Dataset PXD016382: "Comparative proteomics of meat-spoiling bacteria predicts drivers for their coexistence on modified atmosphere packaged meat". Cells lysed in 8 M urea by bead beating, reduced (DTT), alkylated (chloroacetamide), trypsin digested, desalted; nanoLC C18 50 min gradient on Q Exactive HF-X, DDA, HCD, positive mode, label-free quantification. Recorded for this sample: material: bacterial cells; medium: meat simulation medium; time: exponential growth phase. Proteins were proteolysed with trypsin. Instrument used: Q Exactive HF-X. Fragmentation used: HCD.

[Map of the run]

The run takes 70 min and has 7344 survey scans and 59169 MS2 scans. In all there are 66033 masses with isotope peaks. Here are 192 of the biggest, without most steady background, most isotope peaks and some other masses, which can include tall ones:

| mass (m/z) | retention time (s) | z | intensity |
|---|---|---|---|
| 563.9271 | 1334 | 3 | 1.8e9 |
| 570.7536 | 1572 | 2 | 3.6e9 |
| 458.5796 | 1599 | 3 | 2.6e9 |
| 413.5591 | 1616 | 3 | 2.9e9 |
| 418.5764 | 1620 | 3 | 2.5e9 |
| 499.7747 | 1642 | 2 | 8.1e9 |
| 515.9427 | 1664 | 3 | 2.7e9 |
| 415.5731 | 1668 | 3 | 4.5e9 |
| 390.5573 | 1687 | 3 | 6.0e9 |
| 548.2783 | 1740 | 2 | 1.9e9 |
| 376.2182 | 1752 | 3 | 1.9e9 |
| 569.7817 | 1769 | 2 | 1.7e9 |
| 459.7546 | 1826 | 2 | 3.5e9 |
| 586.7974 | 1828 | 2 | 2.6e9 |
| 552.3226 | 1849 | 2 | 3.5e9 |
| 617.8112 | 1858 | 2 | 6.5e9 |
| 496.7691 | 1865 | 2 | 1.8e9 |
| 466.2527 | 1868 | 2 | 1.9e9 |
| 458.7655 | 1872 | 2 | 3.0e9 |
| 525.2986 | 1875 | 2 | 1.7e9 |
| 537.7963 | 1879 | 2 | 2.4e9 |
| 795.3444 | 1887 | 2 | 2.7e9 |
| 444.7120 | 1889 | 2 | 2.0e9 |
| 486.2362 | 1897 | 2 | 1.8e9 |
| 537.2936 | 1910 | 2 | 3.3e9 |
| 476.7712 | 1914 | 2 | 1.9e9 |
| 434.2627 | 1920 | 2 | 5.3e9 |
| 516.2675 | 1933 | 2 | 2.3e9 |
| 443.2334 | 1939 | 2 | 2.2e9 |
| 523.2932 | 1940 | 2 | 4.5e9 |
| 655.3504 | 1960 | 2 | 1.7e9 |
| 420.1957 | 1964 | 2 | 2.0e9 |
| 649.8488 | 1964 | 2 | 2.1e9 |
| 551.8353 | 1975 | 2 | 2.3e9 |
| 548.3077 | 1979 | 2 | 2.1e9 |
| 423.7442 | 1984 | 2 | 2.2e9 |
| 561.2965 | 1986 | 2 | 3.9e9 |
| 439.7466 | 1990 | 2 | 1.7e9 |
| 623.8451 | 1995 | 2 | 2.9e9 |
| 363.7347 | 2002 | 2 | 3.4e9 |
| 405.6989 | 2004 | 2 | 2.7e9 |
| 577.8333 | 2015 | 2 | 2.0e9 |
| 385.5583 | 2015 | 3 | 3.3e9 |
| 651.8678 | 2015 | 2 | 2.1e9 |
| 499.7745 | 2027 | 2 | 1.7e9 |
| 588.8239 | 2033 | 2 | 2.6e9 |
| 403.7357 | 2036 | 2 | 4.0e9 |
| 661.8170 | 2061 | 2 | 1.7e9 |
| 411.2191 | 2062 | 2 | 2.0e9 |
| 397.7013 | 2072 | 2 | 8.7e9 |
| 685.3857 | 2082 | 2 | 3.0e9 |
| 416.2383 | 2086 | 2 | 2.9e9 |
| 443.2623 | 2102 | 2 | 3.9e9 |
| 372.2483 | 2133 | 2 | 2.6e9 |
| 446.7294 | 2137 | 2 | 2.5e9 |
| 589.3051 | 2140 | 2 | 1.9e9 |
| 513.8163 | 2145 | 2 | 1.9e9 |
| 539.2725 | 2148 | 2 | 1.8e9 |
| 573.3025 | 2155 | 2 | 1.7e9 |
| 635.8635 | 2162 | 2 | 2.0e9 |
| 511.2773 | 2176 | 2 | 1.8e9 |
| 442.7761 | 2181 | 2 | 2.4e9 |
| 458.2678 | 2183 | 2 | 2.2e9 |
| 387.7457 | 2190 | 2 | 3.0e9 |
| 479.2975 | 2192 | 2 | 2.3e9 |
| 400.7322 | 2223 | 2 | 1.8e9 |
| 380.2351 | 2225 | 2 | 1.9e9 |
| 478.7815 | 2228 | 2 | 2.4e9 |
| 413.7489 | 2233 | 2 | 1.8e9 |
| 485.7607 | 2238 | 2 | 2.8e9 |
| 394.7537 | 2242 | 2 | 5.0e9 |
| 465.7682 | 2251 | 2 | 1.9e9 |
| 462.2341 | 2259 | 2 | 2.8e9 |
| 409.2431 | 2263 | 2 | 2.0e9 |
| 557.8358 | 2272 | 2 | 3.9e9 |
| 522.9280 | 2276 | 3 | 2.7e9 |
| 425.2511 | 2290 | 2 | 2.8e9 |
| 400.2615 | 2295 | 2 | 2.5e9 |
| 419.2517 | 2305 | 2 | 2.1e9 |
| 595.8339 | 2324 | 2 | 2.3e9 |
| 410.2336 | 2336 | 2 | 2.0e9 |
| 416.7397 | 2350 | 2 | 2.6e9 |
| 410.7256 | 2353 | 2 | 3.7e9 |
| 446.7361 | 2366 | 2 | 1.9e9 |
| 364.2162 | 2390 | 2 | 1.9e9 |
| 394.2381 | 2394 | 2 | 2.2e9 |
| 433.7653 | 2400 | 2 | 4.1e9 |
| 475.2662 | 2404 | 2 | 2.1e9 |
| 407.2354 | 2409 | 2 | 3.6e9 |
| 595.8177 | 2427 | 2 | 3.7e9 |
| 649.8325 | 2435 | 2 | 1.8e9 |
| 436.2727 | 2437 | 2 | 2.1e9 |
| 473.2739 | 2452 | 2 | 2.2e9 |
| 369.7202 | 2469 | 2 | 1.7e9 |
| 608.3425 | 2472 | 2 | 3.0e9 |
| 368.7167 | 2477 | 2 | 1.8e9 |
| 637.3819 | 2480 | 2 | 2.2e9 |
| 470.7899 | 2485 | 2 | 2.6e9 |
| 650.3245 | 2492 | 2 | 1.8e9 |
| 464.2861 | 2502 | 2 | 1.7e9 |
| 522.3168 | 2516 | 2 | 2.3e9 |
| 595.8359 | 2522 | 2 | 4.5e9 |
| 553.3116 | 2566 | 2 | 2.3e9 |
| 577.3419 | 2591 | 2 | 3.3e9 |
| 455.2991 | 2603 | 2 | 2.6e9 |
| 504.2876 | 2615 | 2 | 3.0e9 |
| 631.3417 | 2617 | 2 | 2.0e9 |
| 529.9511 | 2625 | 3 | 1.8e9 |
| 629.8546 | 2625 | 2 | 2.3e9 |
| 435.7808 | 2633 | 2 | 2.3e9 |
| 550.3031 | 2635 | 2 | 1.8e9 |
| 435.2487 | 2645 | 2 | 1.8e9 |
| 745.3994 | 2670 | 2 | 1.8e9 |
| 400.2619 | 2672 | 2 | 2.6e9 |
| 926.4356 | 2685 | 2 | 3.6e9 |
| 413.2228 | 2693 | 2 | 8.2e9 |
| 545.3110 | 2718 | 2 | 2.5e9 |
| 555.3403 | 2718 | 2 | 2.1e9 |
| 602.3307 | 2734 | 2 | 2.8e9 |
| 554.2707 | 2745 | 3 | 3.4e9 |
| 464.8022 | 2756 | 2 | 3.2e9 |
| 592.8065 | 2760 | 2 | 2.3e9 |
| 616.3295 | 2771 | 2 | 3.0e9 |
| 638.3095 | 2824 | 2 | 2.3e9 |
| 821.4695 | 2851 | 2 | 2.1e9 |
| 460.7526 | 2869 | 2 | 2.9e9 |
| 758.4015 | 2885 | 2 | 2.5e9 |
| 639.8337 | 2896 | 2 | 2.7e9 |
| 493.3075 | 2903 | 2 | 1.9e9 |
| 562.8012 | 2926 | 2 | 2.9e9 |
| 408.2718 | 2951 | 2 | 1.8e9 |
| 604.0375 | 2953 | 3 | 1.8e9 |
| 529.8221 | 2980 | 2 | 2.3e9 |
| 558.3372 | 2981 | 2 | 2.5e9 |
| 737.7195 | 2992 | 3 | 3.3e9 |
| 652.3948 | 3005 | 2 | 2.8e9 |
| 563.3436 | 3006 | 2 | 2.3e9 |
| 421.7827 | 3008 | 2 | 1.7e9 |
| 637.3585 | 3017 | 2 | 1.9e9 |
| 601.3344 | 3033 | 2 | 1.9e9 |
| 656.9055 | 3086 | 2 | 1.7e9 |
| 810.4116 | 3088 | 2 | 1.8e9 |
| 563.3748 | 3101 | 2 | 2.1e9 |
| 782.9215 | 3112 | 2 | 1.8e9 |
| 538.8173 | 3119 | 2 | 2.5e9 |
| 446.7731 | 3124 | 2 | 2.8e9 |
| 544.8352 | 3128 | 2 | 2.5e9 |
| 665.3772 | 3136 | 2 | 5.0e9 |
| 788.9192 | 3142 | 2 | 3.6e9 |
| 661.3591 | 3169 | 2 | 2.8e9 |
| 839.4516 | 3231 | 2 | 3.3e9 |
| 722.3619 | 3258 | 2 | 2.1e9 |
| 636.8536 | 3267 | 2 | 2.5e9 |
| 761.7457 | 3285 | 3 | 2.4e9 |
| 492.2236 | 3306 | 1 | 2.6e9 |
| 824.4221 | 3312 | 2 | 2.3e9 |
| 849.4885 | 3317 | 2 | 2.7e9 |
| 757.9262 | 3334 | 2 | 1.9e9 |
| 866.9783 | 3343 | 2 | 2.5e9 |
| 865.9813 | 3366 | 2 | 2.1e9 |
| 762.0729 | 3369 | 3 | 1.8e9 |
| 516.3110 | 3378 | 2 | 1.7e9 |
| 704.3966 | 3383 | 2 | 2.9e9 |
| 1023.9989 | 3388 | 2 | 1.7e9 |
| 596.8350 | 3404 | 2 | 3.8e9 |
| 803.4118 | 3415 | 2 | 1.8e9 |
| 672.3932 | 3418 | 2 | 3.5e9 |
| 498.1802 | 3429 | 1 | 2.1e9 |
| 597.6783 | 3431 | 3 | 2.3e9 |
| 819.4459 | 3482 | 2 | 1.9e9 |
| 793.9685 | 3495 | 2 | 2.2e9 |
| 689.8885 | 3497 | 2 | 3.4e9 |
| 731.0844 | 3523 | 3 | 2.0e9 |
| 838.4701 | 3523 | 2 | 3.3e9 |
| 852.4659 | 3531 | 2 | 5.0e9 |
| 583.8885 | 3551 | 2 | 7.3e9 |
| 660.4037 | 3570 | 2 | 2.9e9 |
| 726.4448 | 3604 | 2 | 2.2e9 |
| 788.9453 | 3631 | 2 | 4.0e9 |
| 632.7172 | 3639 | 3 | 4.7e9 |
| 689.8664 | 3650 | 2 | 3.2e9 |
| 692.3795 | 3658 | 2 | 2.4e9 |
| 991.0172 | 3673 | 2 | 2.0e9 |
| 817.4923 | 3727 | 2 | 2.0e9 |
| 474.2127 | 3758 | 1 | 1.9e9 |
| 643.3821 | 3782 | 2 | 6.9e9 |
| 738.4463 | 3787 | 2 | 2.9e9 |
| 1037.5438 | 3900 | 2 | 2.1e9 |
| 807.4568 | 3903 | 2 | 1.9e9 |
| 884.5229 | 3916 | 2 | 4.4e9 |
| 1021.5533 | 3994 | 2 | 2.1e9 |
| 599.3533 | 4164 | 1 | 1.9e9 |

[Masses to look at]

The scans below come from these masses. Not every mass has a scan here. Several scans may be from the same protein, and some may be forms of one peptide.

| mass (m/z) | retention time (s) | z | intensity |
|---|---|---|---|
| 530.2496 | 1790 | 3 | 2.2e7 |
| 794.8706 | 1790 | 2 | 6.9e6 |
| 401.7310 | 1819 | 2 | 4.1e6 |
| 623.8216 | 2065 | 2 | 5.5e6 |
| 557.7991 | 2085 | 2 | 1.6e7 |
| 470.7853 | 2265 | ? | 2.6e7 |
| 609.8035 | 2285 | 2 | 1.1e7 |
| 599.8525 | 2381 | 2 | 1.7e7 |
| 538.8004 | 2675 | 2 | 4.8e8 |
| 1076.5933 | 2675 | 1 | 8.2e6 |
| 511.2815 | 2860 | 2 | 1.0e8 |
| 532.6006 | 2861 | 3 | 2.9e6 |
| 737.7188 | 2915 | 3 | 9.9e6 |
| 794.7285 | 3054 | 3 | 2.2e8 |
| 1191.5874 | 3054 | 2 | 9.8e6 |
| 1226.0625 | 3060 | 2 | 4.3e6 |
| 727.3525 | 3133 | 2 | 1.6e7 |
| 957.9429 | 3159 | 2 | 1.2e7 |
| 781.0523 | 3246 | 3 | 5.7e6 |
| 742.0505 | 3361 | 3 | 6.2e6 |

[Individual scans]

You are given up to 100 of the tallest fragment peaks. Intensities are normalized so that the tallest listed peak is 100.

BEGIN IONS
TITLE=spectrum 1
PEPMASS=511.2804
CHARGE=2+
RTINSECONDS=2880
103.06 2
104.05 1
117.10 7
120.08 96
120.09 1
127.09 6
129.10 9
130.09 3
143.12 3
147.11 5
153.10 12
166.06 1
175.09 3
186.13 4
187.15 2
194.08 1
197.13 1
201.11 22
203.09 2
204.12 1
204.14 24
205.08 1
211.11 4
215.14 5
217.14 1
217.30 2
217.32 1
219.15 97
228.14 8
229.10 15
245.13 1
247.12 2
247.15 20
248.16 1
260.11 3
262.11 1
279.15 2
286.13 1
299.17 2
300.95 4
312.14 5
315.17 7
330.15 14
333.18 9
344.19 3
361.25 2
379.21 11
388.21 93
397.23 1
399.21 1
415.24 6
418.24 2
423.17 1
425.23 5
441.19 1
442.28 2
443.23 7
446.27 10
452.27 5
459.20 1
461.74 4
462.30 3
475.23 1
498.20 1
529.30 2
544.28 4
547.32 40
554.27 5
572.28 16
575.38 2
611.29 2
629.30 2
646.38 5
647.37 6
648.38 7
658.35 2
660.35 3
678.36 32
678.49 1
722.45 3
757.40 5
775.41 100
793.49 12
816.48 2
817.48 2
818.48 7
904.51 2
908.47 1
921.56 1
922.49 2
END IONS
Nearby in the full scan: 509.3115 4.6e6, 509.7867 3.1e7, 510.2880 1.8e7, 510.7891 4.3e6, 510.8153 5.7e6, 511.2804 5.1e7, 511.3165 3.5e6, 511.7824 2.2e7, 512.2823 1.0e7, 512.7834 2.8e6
ID: VFPMTLEGK
Certainty: 99%
Protein: Transcription elongation factor GreA (greA, A0A1D2L036)
Identified fragments:
104.05 → immonium M
120.08 → immonium F
129.10 → y1-H2O
130.09 → y1-NH3
147.11 → y1
186.13 → y2-H2O
187.15 → internal TL-CO
197.13 → internal TL-H2O
201.11 → internal PM-CO
204.14 → y2
215.14 → internal TL
217.14 → internal FP-CO
219.15 → a2
229.10 → internal PM
245.13 → internal FP
247.15 → b2
312.14 → internal PMT-H2O
315.17 → y3-H2O
330.15 → internal PMT
333.18 → y3
344.19 → internal TLE
379.21 → y7-H2O^2
388.21 → y7^2
446.27 → y4
461.74 → y8^2
475.23 → internal MTLE
529.30 → y5-H2O
547.32 → y5
572.28 → internal PMTLE
660.35 → y6-H2O
678.36 → y6
757.40 → y7-H2O
775.41 → y7
922.49 → y8
Likely co-fragmented peptide: VQAFITLTK (2+), giving b2 228.14, y2 248.16, b3 299.17, y3 361.25, y4 462.30, y5 575.38, y7 793.49, y8 921.56

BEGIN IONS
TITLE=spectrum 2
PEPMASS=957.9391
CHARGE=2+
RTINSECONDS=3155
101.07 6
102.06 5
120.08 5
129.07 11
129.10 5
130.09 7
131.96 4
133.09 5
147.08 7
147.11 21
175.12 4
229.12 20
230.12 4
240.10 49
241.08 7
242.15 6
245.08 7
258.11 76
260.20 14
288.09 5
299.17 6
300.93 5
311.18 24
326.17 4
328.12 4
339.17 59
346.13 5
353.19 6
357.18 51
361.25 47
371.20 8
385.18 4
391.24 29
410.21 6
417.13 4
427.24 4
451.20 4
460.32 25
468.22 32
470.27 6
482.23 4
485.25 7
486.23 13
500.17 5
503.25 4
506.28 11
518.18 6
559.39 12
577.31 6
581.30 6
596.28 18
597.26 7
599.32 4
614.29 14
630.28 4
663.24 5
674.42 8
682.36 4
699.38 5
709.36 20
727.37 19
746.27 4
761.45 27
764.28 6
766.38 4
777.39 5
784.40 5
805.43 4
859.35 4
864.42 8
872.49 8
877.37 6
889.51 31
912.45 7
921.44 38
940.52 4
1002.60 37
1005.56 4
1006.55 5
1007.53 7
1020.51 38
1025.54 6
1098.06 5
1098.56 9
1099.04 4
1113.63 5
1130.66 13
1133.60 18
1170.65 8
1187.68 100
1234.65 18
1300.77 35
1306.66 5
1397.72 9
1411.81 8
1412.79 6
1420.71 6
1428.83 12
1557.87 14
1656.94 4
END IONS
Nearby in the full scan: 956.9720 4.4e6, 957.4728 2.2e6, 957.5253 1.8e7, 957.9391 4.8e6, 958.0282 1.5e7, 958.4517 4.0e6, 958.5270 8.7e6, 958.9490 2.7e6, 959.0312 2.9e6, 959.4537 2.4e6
ID: GDDETYTIVGSAEADPFK
Certainty: 90%
Protein: Transcription elongation factor GreA (greA, A0A1D2L036)
Identified fragments:
102.06 → immonium E
120.08 → immonium F
129.10 → y1-H2O
130.09 → y1-NH3
147.11 → y1
288.09 → b3
391.24 → y3
417.13 → b4
500.17 → b5-H2O
518.18 → b5
577.31 → y5
663.24 → b6-H2O
764.28 → b7-H2O
777.39 → y7
864.42 → y8
877.37 → b8-H2O
921.44 → y9
1020.51 → y10
1133.60 → y11
1234.65 → y12
1397.72 → y13

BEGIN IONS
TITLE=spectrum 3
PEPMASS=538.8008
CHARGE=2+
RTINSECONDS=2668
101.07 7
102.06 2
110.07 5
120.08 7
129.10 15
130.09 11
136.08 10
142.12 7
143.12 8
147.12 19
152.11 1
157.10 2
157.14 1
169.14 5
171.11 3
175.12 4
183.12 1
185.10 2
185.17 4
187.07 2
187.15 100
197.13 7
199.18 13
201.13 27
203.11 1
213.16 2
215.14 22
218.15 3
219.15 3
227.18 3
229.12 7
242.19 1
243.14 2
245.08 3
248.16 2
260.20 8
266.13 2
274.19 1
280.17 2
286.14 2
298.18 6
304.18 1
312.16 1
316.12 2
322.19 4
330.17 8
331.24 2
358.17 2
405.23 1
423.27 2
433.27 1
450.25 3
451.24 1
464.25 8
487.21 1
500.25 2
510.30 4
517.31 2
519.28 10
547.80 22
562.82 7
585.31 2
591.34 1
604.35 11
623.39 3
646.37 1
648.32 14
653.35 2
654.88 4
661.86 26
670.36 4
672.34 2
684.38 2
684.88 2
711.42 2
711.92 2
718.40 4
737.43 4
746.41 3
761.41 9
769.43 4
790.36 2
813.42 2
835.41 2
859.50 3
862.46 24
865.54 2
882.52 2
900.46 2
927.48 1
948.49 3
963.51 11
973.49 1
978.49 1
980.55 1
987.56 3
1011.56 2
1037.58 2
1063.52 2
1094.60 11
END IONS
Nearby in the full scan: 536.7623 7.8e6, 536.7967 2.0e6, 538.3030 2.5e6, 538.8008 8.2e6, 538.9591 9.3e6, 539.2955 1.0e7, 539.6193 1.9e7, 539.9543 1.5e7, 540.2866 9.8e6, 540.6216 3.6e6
ID: ITTLENMVR
Certainty: 99%
Protein: Transcription elongation factor GreA (greA, A0A1D2L036)
Identified fragments:
102.06 → immonium E
175.12 → y1
187.15 → a2
197.13 → b2-H2O
215.14 → b2
274.19 → y2
298.18 → b3-H2O
405.23 → y3
519.28 → y4
648.32 → y5
761.41 → y6
862.46 → y7
963.51 → y8

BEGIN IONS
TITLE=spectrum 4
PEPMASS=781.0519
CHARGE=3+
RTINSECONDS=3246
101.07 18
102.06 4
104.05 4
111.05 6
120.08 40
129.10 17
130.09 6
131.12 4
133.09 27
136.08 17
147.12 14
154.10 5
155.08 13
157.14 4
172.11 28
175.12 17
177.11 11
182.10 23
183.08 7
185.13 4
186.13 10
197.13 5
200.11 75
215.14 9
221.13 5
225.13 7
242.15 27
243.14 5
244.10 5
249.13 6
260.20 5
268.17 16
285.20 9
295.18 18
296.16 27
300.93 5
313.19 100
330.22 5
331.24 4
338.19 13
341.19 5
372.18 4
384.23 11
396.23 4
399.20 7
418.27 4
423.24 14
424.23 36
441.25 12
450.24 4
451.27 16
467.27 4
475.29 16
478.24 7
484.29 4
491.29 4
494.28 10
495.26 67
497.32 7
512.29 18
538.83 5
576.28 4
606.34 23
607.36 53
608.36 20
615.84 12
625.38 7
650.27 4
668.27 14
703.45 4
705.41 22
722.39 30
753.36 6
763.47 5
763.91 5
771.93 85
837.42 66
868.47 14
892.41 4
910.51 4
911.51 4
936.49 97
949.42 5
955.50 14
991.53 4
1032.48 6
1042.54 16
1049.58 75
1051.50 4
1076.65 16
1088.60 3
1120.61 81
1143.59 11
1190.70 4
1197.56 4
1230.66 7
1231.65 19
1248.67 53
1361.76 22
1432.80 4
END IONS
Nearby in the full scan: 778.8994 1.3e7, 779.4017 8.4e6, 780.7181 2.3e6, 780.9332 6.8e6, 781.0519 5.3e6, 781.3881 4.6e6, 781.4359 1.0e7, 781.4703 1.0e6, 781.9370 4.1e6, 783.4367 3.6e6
ID: GKFEDDSLGTFTSSYVMGSAIK as its M+1 isotope
Certainty: 90%
Protein: Penicillin-binding protein 2 (CNY62_01915, A0A291C174)
Identified fragments:
102.06 → immonium E
104.05 → immonium M
120.08 → immonium F
129.10 → y1-H2O
130.09 → y1-NH3
136.08 → immonium Y
147.12 → y1
186.13 → b2
260.20 → y2
331.24 → y3
418.27 → y4
475.29 → y5
606.34 → y6
705.41 → y7
868.47 → y8
892.41 → b8
955.50 → y9
1032.48 → b10-H2O
1042.54 → y10
1143.59 → y11
1197.56 → b11

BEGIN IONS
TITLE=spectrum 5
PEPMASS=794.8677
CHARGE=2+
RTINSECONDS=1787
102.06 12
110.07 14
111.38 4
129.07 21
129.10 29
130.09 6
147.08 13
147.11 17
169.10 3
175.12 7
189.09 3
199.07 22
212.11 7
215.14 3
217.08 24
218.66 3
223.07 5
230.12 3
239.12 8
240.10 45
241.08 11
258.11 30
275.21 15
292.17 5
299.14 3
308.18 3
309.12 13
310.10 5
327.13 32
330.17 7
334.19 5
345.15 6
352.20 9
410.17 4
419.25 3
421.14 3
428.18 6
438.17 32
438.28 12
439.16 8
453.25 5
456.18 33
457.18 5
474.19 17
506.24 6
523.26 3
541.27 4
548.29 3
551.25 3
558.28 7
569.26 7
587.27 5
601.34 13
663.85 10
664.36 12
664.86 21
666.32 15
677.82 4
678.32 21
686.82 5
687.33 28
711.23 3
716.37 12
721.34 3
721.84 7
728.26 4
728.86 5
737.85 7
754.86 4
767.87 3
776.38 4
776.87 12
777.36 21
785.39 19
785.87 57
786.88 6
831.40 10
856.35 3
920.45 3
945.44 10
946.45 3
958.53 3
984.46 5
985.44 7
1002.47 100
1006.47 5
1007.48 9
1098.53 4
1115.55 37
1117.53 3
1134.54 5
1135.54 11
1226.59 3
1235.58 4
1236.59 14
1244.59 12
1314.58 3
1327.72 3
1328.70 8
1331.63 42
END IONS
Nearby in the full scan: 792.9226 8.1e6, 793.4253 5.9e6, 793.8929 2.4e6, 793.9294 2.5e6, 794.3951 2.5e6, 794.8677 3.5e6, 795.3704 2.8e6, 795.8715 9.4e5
ID: EQSEIGNDDYYKK
Certainty: 90%
Protein: Penicillin-binding protein 2 (CNY62_01915, A0A291C174)
Identified fragments:
102.06 → a1
129.10 → y1-H2O
130.09 → y1-NH3
147.11 → y1
189.09 → internal SE-CO
199.07 → internal SE-H2O
217.08 → internal SE
230.12 → a2
240.10 → b2-H2O
241.08 → b2-NH3
258.11 → b2
275.21 → y2
292.17 → internal YK
327.13 → b3-H2O
330.17 → internal SEI
345.15 → b3
438.28 → y3
456.18 → b4-H2O
474.19 → b4
558.28 → y9^2
569.26 → b5-H2O
587.27 → b5
601.34 → y4
666.32 → y11^2
716.37 → y5
721.34 → y12-H2O^2
721.84 → y12-NH3^2
785.87 → precursor-H2O^2
831.40 → y6
945.44 → y7
984.46 → y8-H2O
985.44 → y8-NH3
1002.47 → y8
1098.53 → y9-NH3
1115.55 → y9
1226.59 → y10-H2O
1244.59 → y10
1331.63 → y11
Likely co-fragmented peptide: LTHTQSNQEEMLR (2+), giving y1 175.12, b2 215.14, b3 352.20, y3 419.25, b4 453.25, y4 548.29, y8 1006.47, y9 1134.54, y10 1235.58

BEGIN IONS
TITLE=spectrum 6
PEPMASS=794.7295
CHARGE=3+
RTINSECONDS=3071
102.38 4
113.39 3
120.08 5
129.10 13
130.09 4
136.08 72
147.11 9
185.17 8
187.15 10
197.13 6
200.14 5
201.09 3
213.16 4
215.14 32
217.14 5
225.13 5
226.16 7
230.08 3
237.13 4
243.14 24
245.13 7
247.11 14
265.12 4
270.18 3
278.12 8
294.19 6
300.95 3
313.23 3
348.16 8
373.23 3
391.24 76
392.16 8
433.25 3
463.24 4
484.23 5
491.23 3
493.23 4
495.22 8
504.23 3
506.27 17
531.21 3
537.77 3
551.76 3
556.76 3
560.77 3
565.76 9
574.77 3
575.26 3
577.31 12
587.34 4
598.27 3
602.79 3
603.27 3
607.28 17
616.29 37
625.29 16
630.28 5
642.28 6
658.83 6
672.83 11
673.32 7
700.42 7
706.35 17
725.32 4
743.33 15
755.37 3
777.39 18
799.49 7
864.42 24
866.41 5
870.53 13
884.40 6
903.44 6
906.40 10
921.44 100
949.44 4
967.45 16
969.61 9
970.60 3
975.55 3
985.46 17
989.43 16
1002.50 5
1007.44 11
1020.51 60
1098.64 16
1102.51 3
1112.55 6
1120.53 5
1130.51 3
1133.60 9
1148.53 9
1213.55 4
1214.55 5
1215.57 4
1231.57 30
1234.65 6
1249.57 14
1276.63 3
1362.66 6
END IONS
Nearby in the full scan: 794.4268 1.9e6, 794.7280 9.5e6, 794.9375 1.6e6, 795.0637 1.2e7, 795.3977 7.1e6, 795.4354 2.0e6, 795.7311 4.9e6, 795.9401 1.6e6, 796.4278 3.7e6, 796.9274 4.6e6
Against scan 2, the neutral mass is about 467.30 Da heavier. The peaks in common include scan 2's y3, y5, y7, y8, y9, y10, y11 and y12.
ID: ELPKGDDETYTIVGSAEADPFK
Certainty: 99%
Protein: Transcription elongation factor GreA (greA, A0A1D2L036)
Identified fragments:
120.08 → immonium F
129.10 → y1-H2O
130.09 → y1-NH3
136.08 → immonium Y
147.11 → y1
185.17 → internal IV-CO
201.09 → internal AE
213.16 → internal IV
215.14 → a2
217.14 → internal PF-CO
225.13 → b2-H2O
226.16 → internal PK
237.13 → internal TY-CO
243.14 → b2
245.13 → internal PF
247.11 → internal TY-H2O
265.12 → internal TY
270.18 → internal IVG
294.19 → y2
373.23 → y3-H2O
391.24 → y3
484.23 → b9-H2O^2
493.23 → b9^2
506.27 → y4
565.76 → b10-H2O^2
574.77 → b10^2
575.26 → b10^2 iso1
577.31 → y5
616.29 → b11-H2O^2
625.29 → b11^2
642.28 → internal PKGDDE
672.83 → b12-H2O^2
673.32 → b12-NH3^2
706.35 → y6
755.37 → b7
777.39 → y7
864.42 → y8
884.40 → b8
903.44 → b17^2
921.44 → y9
949.44 → y18-NH3^2
967.45 → b9-H2O
985.46 → b9
1002.50 → y10-H2O
1020.51 → y10
1120.53 → a10
1130.51 → b10-H2O
1133.60 → y11
1148.53 → b10
1231.57 → b11-H2O
1234.65 → y12
1249.57 → b11
1362.66 → b12

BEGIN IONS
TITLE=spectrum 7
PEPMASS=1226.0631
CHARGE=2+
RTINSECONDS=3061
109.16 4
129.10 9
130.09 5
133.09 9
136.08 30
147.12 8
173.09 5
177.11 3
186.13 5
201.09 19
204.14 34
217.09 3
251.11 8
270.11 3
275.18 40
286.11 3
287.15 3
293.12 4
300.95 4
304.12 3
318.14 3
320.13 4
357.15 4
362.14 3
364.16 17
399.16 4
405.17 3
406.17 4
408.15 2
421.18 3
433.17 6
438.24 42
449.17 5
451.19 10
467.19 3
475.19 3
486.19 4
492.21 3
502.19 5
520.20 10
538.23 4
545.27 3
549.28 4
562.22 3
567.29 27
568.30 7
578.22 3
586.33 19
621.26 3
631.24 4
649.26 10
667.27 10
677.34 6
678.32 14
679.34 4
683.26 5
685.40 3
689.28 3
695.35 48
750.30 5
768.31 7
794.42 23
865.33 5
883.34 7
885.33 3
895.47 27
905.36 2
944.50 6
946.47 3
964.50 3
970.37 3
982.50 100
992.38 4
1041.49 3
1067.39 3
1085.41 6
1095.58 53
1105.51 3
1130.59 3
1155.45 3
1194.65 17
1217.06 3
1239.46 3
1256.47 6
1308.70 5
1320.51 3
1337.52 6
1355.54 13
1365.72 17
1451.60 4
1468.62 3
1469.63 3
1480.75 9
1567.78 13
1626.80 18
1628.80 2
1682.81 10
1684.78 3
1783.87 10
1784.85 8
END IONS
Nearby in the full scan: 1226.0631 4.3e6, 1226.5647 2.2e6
ID: AEYSSETDSDGNVISTVQEYAGK as its M+1 isotope
Certainty: 99%
Protein: Penicillin-binding protein 2 (CNY62_01915, A0A291C174)
Identified fragments:
129.10 → y1-H2O
130.09 → y1-NH3
136.08 → immonium Y
147.12 → y1
173.09 → a2
186.13 → y2-H2O
201.09 → b2
204.14 → y2
217.09 → internal SE
251.11 → internal YS
275.18 → y3
286.11 → internal SSE-H2O
293.12 → internal EY
304.12 → internal SSE
318.14 → internal SET
364.16 → b3
405.17 → internal SSET
421.18 → internal QEY
433.17 → b4-H2O
438.24 → y4
451.19 → b4
467.19 → internal EYSS
492.21 → internal QEYA
538.23 → b5
549.28 → y5-H2O
567.29 → y5
649.26 → b6-H2O
667.27 → b6
677.34 → y6-H2O
678.32 → y6-NH3
695.35 → y6
750.30 → b7-H2O
768.31 → b7
794.42 → y7
865.33 → b8-H2O
883.34 → b8
895.47 → y8
964.50 → y9-H2O
970.37 → b9
982.50 → y9
1067.39 → b10-H2O
1085.41 → b10
1095.58 → y10
1194.65 → y11
1256.47 → b12
1308.70 → y12
1337.52 → b13-H2O
1355.54 → b13
1365.72 → y13
1451.60 → b14-NH3
1468.62 → b14
1469.63 → b14 iso1
1480.75 → y14
1567.78 → y15
1682.81 → y16
1783.87 → y17

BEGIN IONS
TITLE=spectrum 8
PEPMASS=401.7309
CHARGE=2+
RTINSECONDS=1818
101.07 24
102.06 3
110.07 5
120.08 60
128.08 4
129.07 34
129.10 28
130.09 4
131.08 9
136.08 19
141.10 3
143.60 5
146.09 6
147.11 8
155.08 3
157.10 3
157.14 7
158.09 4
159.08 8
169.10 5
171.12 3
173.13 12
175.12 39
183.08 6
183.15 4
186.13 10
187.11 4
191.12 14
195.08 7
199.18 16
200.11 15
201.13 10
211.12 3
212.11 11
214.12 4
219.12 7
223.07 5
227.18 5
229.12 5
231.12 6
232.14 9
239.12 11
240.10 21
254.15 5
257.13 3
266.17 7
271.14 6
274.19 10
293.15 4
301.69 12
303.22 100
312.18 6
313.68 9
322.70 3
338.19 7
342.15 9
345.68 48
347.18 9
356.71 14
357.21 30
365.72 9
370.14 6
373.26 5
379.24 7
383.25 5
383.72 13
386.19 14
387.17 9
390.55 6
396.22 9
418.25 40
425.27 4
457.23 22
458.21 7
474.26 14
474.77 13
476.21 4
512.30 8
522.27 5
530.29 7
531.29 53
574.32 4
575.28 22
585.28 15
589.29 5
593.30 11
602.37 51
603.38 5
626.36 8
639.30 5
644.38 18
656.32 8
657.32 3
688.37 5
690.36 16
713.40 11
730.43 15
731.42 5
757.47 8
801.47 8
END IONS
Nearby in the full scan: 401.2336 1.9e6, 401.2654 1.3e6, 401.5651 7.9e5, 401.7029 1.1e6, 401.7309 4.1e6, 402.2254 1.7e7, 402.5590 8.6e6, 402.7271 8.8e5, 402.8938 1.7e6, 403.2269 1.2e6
ID: ASLGAEVR
Certainty: 95%
Protein: Isochorismatase (pncA, A0A1D2KRL5)
Identified fragments:
102.06 → immonium E
131.08 → a2
158.09 → y1-NH3
159.08 → b2
175.12 → y1
254.15 → b3-H2O
274.19 → y2
313.68 → y6-H2O^2
322.70 → y6^2
357.21 → y7-H2O^2
531.29 → y5
644.38 → y6
713.40 → y7-H2O
731.42 → y7
Likely co-fragmented peptide: QQFAQAIDKR (3+), giving b2 257.13, y2 303.22, y3 418.25, y5 602.37, y6 730.43, y7 801.47

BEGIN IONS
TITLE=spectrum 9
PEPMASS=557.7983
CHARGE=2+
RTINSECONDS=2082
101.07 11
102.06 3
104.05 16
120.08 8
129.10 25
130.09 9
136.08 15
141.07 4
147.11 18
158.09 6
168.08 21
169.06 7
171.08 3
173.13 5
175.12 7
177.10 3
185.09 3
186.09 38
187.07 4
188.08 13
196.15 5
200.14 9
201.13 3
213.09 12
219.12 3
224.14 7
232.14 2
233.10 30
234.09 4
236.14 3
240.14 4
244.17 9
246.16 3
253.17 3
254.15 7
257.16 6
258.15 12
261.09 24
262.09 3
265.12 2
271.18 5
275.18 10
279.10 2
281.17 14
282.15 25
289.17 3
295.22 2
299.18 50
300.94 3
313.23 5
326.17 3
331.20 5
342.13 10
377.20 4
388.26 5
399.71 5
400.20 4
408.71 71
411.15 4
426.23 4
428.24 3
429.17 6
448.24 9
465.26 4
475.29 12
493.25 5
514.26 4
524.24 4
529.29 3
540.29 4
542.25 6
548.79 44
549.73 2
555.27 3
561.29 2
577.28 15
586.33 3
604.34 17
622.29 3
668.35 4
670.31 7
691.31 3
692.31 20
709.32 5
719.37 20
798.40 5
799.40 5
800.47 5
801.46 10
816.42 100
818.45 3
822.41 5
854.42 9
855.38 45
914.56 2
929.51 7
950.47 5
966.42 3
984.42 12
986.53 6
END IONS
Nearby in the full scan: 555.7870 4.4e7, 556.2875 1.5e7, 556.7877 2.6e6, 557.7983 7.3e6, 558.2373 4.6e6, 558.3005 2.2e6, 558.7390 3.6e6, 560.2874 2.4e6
ID: QGLPDESLQK
Certainty: 99%
Protein: Penicillin-binding protein 2 (CNY62_01915, A0A291C174)
Identified fragments:
101.07 → a1
102.06 → immonium E
129.10 → y1-H2O
130.09 → y1-NH3
147.11 → y1
158.09 → a2
168.08 → b2-H2O
169.06 → b2-NH3
173.13 → internal SL-CO
185.09 → internal PD-CO
186.09 → b2
201.13 → internal SL
213.09 → internal PD
257.16 → y2-H2O
258.15 → y2-NH3
271.18 → a3
275.18 → y2
281.17 → b3-H2O
282.15 → b3-NH3
299.18 → b3
326.17 → internal LPD
342.13 → internal PDE
388.26 → y3
399.71 → y7-H2O^2
400.20 → y7-NH3^2
408.71 → y7^2
429.17 → internal PDES
465.26 → y8^2
475.29 → y4
493.25 → b5-H2O
542.25 → internal PDESL
548.79 → precursor-H2O^2
586.33 → y5-H2O
604.34 → y5
622.29 → b6-H2O
670.31 → internal PDESLQ
709.32 → b7-H2O
719.37 → y6
798.40 → y7-H2O
799.40 → y7-NH3
816.42 → y7
822.41 → b8-H2O
929.51 → y8
950.47 → b9-H2O
986.53 → y9
Likely co-fragmented peptide: MEYDEAMAR (2+), giving y1 175.12, y2 246.16, b2 261.09, y3 377.20, y4 448.24, y5 577.28, y6 692.31, y7 855.38, y8 984.42

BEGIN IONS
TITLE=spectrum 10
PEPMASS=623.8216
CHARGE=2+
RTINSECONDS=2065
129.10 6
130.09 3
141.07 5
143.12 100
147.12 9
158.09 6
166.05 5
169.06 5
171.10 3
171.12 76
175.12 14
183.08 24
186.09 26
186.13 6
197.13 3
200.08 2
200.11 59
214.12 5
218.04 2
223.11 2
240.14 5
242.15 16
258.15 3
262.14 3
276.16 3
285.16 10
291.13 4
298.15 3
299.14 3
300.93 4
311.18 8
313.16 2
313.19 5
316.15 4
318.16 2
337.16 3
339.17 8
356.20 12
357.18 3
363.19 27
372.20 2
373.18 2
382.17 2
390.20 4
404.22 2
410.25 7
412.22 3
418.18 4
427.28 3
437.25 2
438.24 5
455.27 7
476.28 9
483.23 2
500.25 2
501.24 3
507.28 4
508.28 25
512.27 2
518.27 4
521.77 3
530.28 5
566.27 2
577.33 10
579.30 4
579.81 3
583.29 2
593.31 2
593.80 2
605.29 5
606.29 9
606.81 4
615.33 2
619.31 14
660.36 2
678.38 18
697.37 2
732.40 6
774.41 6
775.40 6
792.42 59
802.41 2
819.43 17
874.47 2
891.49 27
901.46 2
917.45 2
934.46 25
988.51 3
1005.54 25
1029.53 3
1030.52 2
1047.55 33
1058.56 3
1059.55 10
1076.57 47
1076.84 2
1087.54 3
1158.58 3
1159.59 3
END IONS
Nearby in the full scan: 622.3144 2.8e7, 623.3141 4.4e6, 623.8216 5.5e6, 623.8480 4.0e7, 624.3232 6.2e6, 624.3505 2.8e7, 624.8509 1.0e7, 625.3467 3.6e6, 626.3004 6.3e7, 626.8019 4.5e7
ID: AQLDSLTQQDK
Certainty: 90%
Protein: Penicillin-binding protein 2 (CNY62_01915, A0A291C174)
Identified fragments:
129.10 → y1-H2O
130.09 → y1-NH3
147.12 → y1
183.08 → b2-NH3
200.11 → b2
262.14 → y2
298.15 → internal LDS-H2O
313.19 → b3
316.15 → internal LDS
357.18 → internal QLD
372.20 → y3-H2O
373.18 → y3-NH3
390.20 → y3
500.25 → y4-H2O
501.24 → y4-NH3
518.27 → y4
579.30 → y10-H2O^2
619.31 → y5
732.40 → y6
802.41 → y7-NH3
819.43 → y7
934.46 → y8
1029.53 → y9-H2O
1030.52 → y9-NH3
1047.55 → y9
1158.58 → y10-NH3
1159.59 → y10-NH3 iso1
Likely co-fragmented peptide: AVANVNTTISEK (2+), giving b2 171.12, b3 242.15, y2 276.16, b4 356.20, y3 363.19, b5 455.27, y4 476.28, y5 577.33, y6 678.38, y7 792.42, y8 891.49, y9 1005.54, y10 1076.57

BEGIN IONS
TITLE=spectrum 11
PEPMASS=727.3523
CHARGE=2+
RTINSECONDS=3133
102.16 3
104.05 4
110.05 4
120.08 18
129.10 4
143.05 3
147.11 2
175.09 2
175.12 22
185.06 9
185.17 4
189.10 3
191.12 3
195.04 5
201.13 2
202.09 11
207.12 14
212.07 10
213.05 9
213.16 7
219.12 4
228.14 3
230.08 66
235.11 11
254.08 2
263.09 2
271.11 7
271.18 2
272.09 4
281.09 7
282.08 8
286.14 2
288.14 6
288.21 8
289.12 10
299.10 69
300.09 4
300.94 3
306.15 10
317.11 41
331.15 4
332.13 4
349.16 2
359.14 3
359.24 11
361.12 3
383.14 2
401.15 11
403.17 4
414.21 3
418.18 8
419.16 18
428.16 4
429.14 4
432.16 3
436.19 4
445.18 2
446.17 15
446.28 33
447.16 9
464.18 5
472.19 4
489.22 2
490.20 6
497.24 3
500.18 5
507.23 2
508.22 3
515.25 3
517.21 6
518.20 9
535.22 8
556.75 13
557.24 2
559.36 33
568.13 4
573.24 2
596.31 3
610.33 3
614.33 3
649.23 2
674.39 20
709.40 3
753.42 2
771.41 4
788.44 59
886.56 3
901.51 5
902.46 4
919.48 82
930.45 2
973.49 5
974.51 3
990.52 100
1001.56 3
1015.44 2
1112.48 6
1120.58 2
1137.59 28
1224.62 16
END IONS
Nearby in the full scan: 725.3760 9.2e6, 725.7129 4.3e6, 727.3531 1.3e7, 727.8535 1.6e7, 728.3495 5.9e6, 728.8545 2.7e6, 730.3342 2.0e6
ID: DNSFAMNDISALR
Certainty: 99%
Protein: Penicillin-binding protein 2 (CNY62_01915, A0A291C174)
Identified fragments:
104.05 → immonium M
120.08 → immonium F
175.12 → y1
191.12 → internal FA-CO
201.13 → internal IS
202.09 → a2
207.12 → internal SF-CO
212.07 → b2-H2O
213.05 → b2-NH3
219.12 → internal FA
230.08 → b2
235.11 → internal SF
271.18 → y2-NH3
288.14 → internal SFA-H2O
288.21 → y2
289.12 → a3
299.10 → b3-H2O
300.09 → b3-NH3
306.15 → internal SFA
317.11 → b3
331.15 → internal NSF-H2O
349.16 → internal NSF
359.24 → y3
361.12 → internal MND
432.16 → internal AMND
436.19 → a4
446.17 → b4-H2O
446.28 → y4
464.18 → b4
507.23 → a5
517.21 → b5-H2O
518.20 → b5-NH3
535.22 → b5
559.36 → y5
649.23 → b6-NH3
674.39 → y6
771.41 → y7-NH3
788.44 → y7
902.46 → y8-NH3
919.48 → y8
973.49 → y9-NH3
990.52 → y9
1137.59 → y10
1224.62 → y11

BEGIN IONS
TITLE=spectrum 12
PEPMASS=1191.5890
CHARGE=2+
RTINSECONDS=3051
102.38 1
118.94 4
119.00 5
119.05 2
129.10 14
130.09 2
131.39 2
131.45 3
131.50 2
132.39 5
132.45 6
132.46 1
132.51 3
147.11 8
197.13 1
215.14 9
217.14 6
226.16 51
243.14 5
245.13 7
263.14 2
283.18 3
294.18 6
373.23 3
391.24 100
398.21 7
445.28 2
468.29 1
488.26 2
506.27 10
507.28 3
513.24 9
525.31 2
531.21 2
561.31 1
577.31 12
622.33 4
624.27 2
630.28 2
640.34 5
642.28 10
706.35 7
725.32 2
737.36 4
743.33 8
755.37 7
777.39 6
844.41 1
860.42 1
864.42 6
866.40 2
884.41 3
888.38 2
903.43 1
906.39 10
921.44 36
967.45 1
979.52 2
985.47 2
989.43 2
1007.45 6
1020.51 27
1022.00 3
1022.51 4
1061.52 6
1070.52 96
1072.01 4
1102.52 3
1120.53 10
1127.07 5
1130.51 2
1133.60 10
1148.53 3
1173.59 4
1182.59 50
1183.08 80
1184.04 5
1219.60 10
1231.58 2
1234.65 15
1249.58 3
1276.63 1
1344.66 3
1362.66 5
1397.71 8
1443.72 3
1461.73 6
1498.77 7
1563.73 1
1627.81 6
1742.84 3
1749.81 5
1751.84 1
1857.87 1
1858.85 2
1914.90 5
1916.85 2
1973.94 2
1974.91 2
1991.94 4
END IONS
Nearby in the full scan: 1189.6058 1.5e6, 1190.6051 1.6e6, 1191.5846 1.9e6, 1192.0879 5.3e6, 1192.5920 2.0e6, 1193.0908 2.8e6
Same neutral mass as scan 6, in a different charge state and at about the same time. The peaks in common include scan 6's y5, y6, y7, y8, y9, y10, y11 and y12.
ID: ELPKGDDETYTIVGSAEADPFK
Certainty: 99%
Protein: Transcription elongation factor GreA (greA, A0A1D2L036)
Identified fragments:
129.10 → y1-H2O
130.09 → y1-NH3
147.11 → y1
215.14 → a2
217.14 → internal PF-CO
226.16 → internal PK
243.14 → b2
245.13 → internal PF
283.18 → internal PKG
294.18 → y2
373.23 → y3-H2O
391.24 → y3
398.21 → internal PKGD
468.29 → b4
488.26 → y4-H2O
506.27 → y4
513.24 → internal PKGDD
525.31 → b5
577.31 → y5
622.33 → b6-H2O
640.34 → b6
642.28 → internal PKGDDE
706.35 → y6
737.36 → b7-H2O
755.37 → b7
777.39 → y7
864.42 → y8
866.40 → b8-H2O
884.41 → b8
903.43 → b17^2
921.44 → y9
967.45 → b9-H2O
985.47 → b9
1020.51 → y10
1022.00 → y19^2
1022.51 → y19^2 iso1
1061.52 → y20-H2O^2
1070.52 → y20^2
1120.53 → a10
1127.07 → y21^2
1130.51 → b10-H2O
1133.60 → y11
1148.53 → b10
1182.59 → precursor-H2O^2
1183.08 → precursor-NH3^2
1234.65 → y12
1249.58 → b11
1344.66 → b12-H2O
1362.66 → b12
1397.71 → y13
1443.72 → b13-H2O
1461.73 → b13
1498.77 → y14
1627.81 → y15
1742.84 → y16
1857.87 → y17
1974.91 → b19-NH3
1991.94 → b19

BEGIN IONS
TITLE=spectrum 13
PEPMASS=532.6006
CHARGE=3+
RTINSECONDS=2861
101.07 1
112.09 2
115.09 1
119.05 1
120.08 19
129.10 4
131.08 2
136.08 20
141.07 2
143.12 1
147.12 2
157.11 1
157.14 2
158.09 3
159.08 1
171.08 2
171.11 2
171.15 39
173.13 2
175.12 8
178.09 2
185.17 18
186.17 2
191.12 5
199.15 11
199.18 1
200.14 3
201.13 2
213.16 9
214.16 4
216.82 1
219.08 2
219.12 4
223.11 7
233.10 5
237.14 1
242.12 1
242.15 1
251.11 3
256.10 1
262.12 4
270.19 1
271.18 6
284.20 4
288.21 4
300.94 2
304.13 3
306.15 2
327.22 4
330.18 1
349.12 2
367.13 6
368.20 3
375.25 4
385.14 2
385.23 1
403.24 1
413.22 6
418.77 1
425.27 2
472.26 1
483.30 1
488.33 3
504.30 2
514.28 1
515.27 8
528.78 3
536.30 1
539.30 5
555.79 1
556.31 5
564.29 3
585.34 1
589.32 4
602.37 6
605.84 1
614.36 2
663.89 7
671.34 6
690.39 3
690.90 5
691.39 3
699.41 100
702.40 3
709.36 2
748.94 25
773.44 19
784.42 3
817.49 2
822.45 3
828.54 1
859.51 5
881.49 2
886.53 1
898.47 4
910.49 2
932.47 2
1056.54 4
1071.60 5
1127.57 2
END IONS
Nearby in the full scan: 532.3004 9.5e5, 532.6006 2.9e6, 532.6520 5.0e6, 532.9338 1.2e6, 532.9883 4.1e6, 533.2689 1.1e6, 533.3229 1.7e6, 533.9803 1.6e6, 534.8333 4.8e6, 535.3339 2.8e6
ID: YSAFAGTNLDMHLR
Certainty: 99%
Protein: Isochorismatase (pncA, A0A1D2KRL5)
Identified fragments:
112.09 → immonium R-NH3
120.08 → immonium F
136.08 → immonium Y
157.11 → y1-H2O
158.09 → y1-NH3
175.12 → y1
223.11 → a2
233.10 → b2-H2O
251.11 → b2
271.18 → y2-NH3
288.21 → y2
304.13 → b3-H2O
306.15 → internal SAF
425.27 → y3
528.78 → y9^2
556.31 → y4
564.29 → y10^2
671.34 → y5
784.42 → y6
898.47 → y7
1056.54 → y9
1127.57 → y10
Likely co-fragmented peptide: VVAVRPDGSLNISLR (3+), giving b2 199.15, y4 488.33, y5 602.37, y8 859.51, b9 881.49, y10 1071.60

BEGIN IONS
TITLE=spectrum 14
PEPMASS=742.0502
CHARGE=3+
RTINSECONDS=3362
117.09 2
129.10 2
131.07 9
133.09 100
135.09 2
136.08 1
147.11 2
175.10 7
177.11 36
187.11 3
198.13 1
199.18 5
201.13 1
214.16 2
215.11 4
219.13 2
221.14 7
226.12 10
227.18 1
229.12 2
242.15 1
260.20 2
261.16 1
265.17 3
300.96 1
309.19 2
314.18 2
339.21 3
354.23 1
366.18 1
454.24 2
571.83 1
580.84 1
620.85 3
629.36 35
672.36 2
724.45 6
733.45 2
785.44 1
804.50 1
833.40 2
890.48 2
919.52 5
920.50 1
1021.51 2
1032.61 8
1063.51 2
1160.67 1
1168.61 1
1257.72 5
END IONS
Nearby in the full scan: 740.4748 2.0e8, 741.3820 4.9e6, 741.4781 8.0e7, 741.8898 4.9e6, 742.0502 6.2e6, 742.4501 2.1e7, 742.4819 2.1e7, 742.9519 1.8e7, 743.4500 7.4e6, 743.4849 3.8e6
ID: VDTESLTERDQIDYWILK
Certainty: 90%
Protein: Penicillin-binding protein 2 (CNY62_01915, A0A291C174)
Identified fragments:
129.10 → y1-H2O
136.08 → immonium Y
147.11 → y1
187.11 → a2
215.11 → b2
260.20 → y2
833.40 → b14^2
890.48 → y14^2
Likely co-fragmented peptide: LLPQLDATTIASIK (2+), giving b2 227.18, y7 733.45, y9 919.52, y10 1032.61, y11 1160.67, y12 1257.72

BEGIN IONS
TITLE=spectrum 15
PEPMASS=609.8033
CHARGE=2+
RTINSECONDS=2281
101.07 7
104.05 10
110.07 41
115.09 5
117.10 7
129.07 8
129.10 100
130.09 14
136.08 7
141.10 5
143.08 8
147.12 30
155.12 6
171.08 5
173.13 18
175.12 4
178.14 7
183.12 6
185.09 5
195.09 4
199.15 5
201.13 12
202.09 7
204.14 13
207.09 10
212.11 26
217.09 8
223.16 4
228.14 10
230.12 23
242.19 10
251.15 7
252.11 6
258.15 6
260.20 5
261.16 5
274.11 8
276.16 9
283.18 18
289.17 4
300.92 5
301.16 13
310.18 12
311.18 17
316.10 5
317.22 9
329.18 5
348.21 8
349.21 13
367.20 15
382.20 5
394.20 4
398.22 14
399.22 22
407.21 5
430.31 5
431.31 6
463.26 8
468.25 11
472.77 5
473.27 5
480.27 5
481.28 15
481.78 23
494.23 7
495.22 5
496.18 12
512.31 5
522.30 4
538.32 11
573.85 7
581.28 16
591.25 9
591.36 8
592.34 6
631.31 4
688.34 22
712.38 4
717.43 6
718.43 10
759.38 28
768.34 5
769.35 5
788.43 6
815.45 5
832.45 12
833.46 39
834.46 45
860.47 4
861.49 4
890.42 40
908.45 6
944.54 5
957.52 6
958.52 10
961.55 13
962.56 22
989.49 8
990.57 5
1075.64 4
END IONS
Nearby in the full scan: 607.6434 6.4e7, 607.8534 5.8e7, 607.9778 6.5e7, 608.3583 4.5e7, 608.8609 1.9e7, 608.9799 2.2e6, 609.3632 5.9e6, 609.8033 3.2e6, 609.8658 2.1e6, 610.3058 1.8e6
ID: GATVMAGYTYGK
Certainty: 99%
Protein: Penicillin-binding protein 2 (CNY62_01915, A0A291C174)
Identified fragments:
101.07 → a2
104.05 → immonium M
129.07 → b2
129.10 → y1-H2O
130.09 → y1-NH3
136.08 → immonium Y
147.12 → y1
204.14 → y2
212.11 → b3-H2O
230.12 → b3
311.18 → b4-H2O
329.18 → b4
367.20 → y3
468.25 → y4
631.31 → y5
688.34 → y6
759.38 → y7
890.42 → y8
989.49 → y9

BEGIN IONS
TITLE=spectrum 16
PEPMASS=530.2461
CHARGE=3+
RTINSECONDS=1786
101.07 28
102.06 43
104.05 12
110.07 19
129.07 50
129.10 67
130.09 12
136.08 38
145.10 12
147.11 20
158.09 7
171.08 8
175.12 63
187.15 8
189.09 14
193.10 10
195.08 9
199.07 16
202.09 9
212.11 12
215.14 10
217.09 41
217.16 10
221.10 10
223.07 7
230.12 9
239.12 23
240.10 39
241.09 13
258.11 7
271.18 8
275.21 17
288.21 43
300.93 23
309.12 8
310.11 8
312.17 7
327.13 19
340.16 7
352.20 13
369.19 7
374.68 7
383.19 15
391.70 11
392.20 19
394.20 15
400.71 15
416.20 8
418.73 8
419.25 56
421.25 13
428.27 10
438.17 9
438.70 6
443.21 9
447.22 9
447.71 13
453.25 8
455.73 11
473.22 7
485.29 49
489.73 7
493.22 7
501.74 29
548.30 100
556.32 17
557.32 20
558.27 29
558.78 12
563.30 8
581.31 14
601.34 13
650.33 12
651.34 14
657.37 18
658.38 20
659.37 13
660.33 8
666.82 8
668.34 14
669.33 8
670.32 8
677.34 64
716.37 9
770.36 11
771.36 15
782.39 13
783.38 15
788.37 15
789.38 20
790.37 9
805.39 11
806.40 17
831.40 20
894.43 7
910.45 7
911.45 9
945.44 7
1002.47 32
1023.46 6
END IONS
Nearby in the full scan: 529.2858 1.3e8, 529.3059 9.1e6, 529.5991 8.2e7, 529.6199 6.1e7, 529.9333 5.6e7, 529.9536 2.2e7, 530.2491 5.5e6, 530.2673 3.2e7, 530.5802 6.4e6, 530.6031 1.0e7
Same neutral mass as scan 5, at another charge and at about the same time. Recurring here: scan 5's y1, y2, y4, y5, y6, y7, y8 and y9^2.
ID: EQSEIGNDDYYKK
Certainty: 90%
Protein: Penicillin-binding protein 2 (CNY62_01915, A0A291C174)
Identified fragments:
101.07 → immonium Q
102.06 → a1
129.10 → y1-H2O
130.09 → y1-NH3
136.08 → immonium Y
147.11 → y1
230.12 → a2
240.10 → b2-H2O
241.09 → b2-NH3
258.11 → b2
275.21 → y2
327.13 → b3-H2O
416.20 → y6^2
421.25 → y3-NH3
473.22 → y7^2
493.22 → y8-NH3^2
501.74 → y8^2
558.27 → y9^2
601.34 → y4
716.37 → y5
831.40 → y6
945.44 → y7
1002.47 → y8
Likely co-fragmented peptide: LTHTQSNQEEMLR (3+), giving y1 175.12, b2 215.14, y2 288.21, b3 352.20, y3 419.25, b4 453.25, y4 548.30, b5 581.31, b6 668.34, y5 677.34, b7 782.39, b8 910.45

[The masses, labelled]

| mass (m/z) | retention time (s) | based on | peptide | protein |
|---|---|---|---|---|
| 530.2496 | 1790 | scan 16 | EQSEIGNDDYYKK | Penicillin-binding protein 2 (A0A291C174) |
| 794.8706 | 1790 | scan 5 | EQSEIGNDDYYKK | Penicillin-binding protein 2 (A0A291C174) |
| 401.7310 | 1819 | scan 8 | ASLGAEVR | pncA |
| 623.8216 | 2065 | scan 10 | AQLDSLTQQDK | Penicillin-binding protein 2 (A0A291C174) |
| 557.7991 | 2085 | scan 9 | QGLPDESLQK | Penicillin-binding protein 2 (A0A291C174) |
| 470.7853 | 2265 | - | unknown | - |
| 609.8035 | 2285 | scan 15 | GATVMAGYTYGK | Penicillin-binding protein 2 (A0A291C174) |
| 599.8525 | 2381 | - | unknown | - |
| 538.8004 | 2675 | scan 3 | ITTLENMVR | greA |
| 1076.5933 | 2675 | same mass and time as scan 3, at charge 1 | ITTLENMVR | greA |
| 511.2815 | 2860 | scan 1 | VFPMTLEGK | greA |
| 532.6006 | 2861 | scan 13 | YSAFAGTNLDMHLR | pncA |
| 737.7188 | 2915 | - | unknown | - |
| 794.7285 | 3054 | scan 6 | ELPKGDDETYTIVGSAEADPFK | greA |
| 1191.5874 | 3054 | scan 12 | ELPKGDDETYTIVGSAEADPFK | greA |
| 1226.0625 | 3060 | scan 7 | AEYSSETDSDGNVISTVQEYAGK as its M+1 isotope | Penicillin-binding protein 2 (A0A291C174) |
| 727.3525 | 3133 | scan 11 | DNSFAMNDISALR | Penicillin-binding protein 2 (A0A291C174) |
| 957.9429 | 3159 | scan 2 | GDDETYTIVGSAEADPFK | greA |
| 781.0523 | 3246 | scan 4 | GKFEDDSLGTFTSSYVMGSAIK as its M+1 isotope | Penicillin-binding protein 2 (A0A291C174) |
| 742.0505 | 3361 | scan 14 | VDTESLTERDQIDYWILK | Penicillin-binding protein 2 (A0A291C174) |

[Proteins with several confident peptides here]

- Scans 1, 2, 3, 6 and 12: 4 peptides of Transcription elongation factor GreA (greA, A0A1D2L036). These scans cover residues 19-27, 78-86 and 111-132 of its 172 residues.
- Scans 4, 5, 7, 9, 10, 11, 14, 15 and 16: 8 peptides of Penicillin-binding protein 2 (CNY62_01915, A0A291C174). These scans cover residues 109-126, 141-153, 161-171, 242-251, 281-303, 366-399 and 425-437 of its 708 residues.
- Scans 8 and 13: 2 peptides of Isochorismatase (pncA, A0A1D2KRL5). These scans cover residues 106-119 and 175-182 of its 182 residues.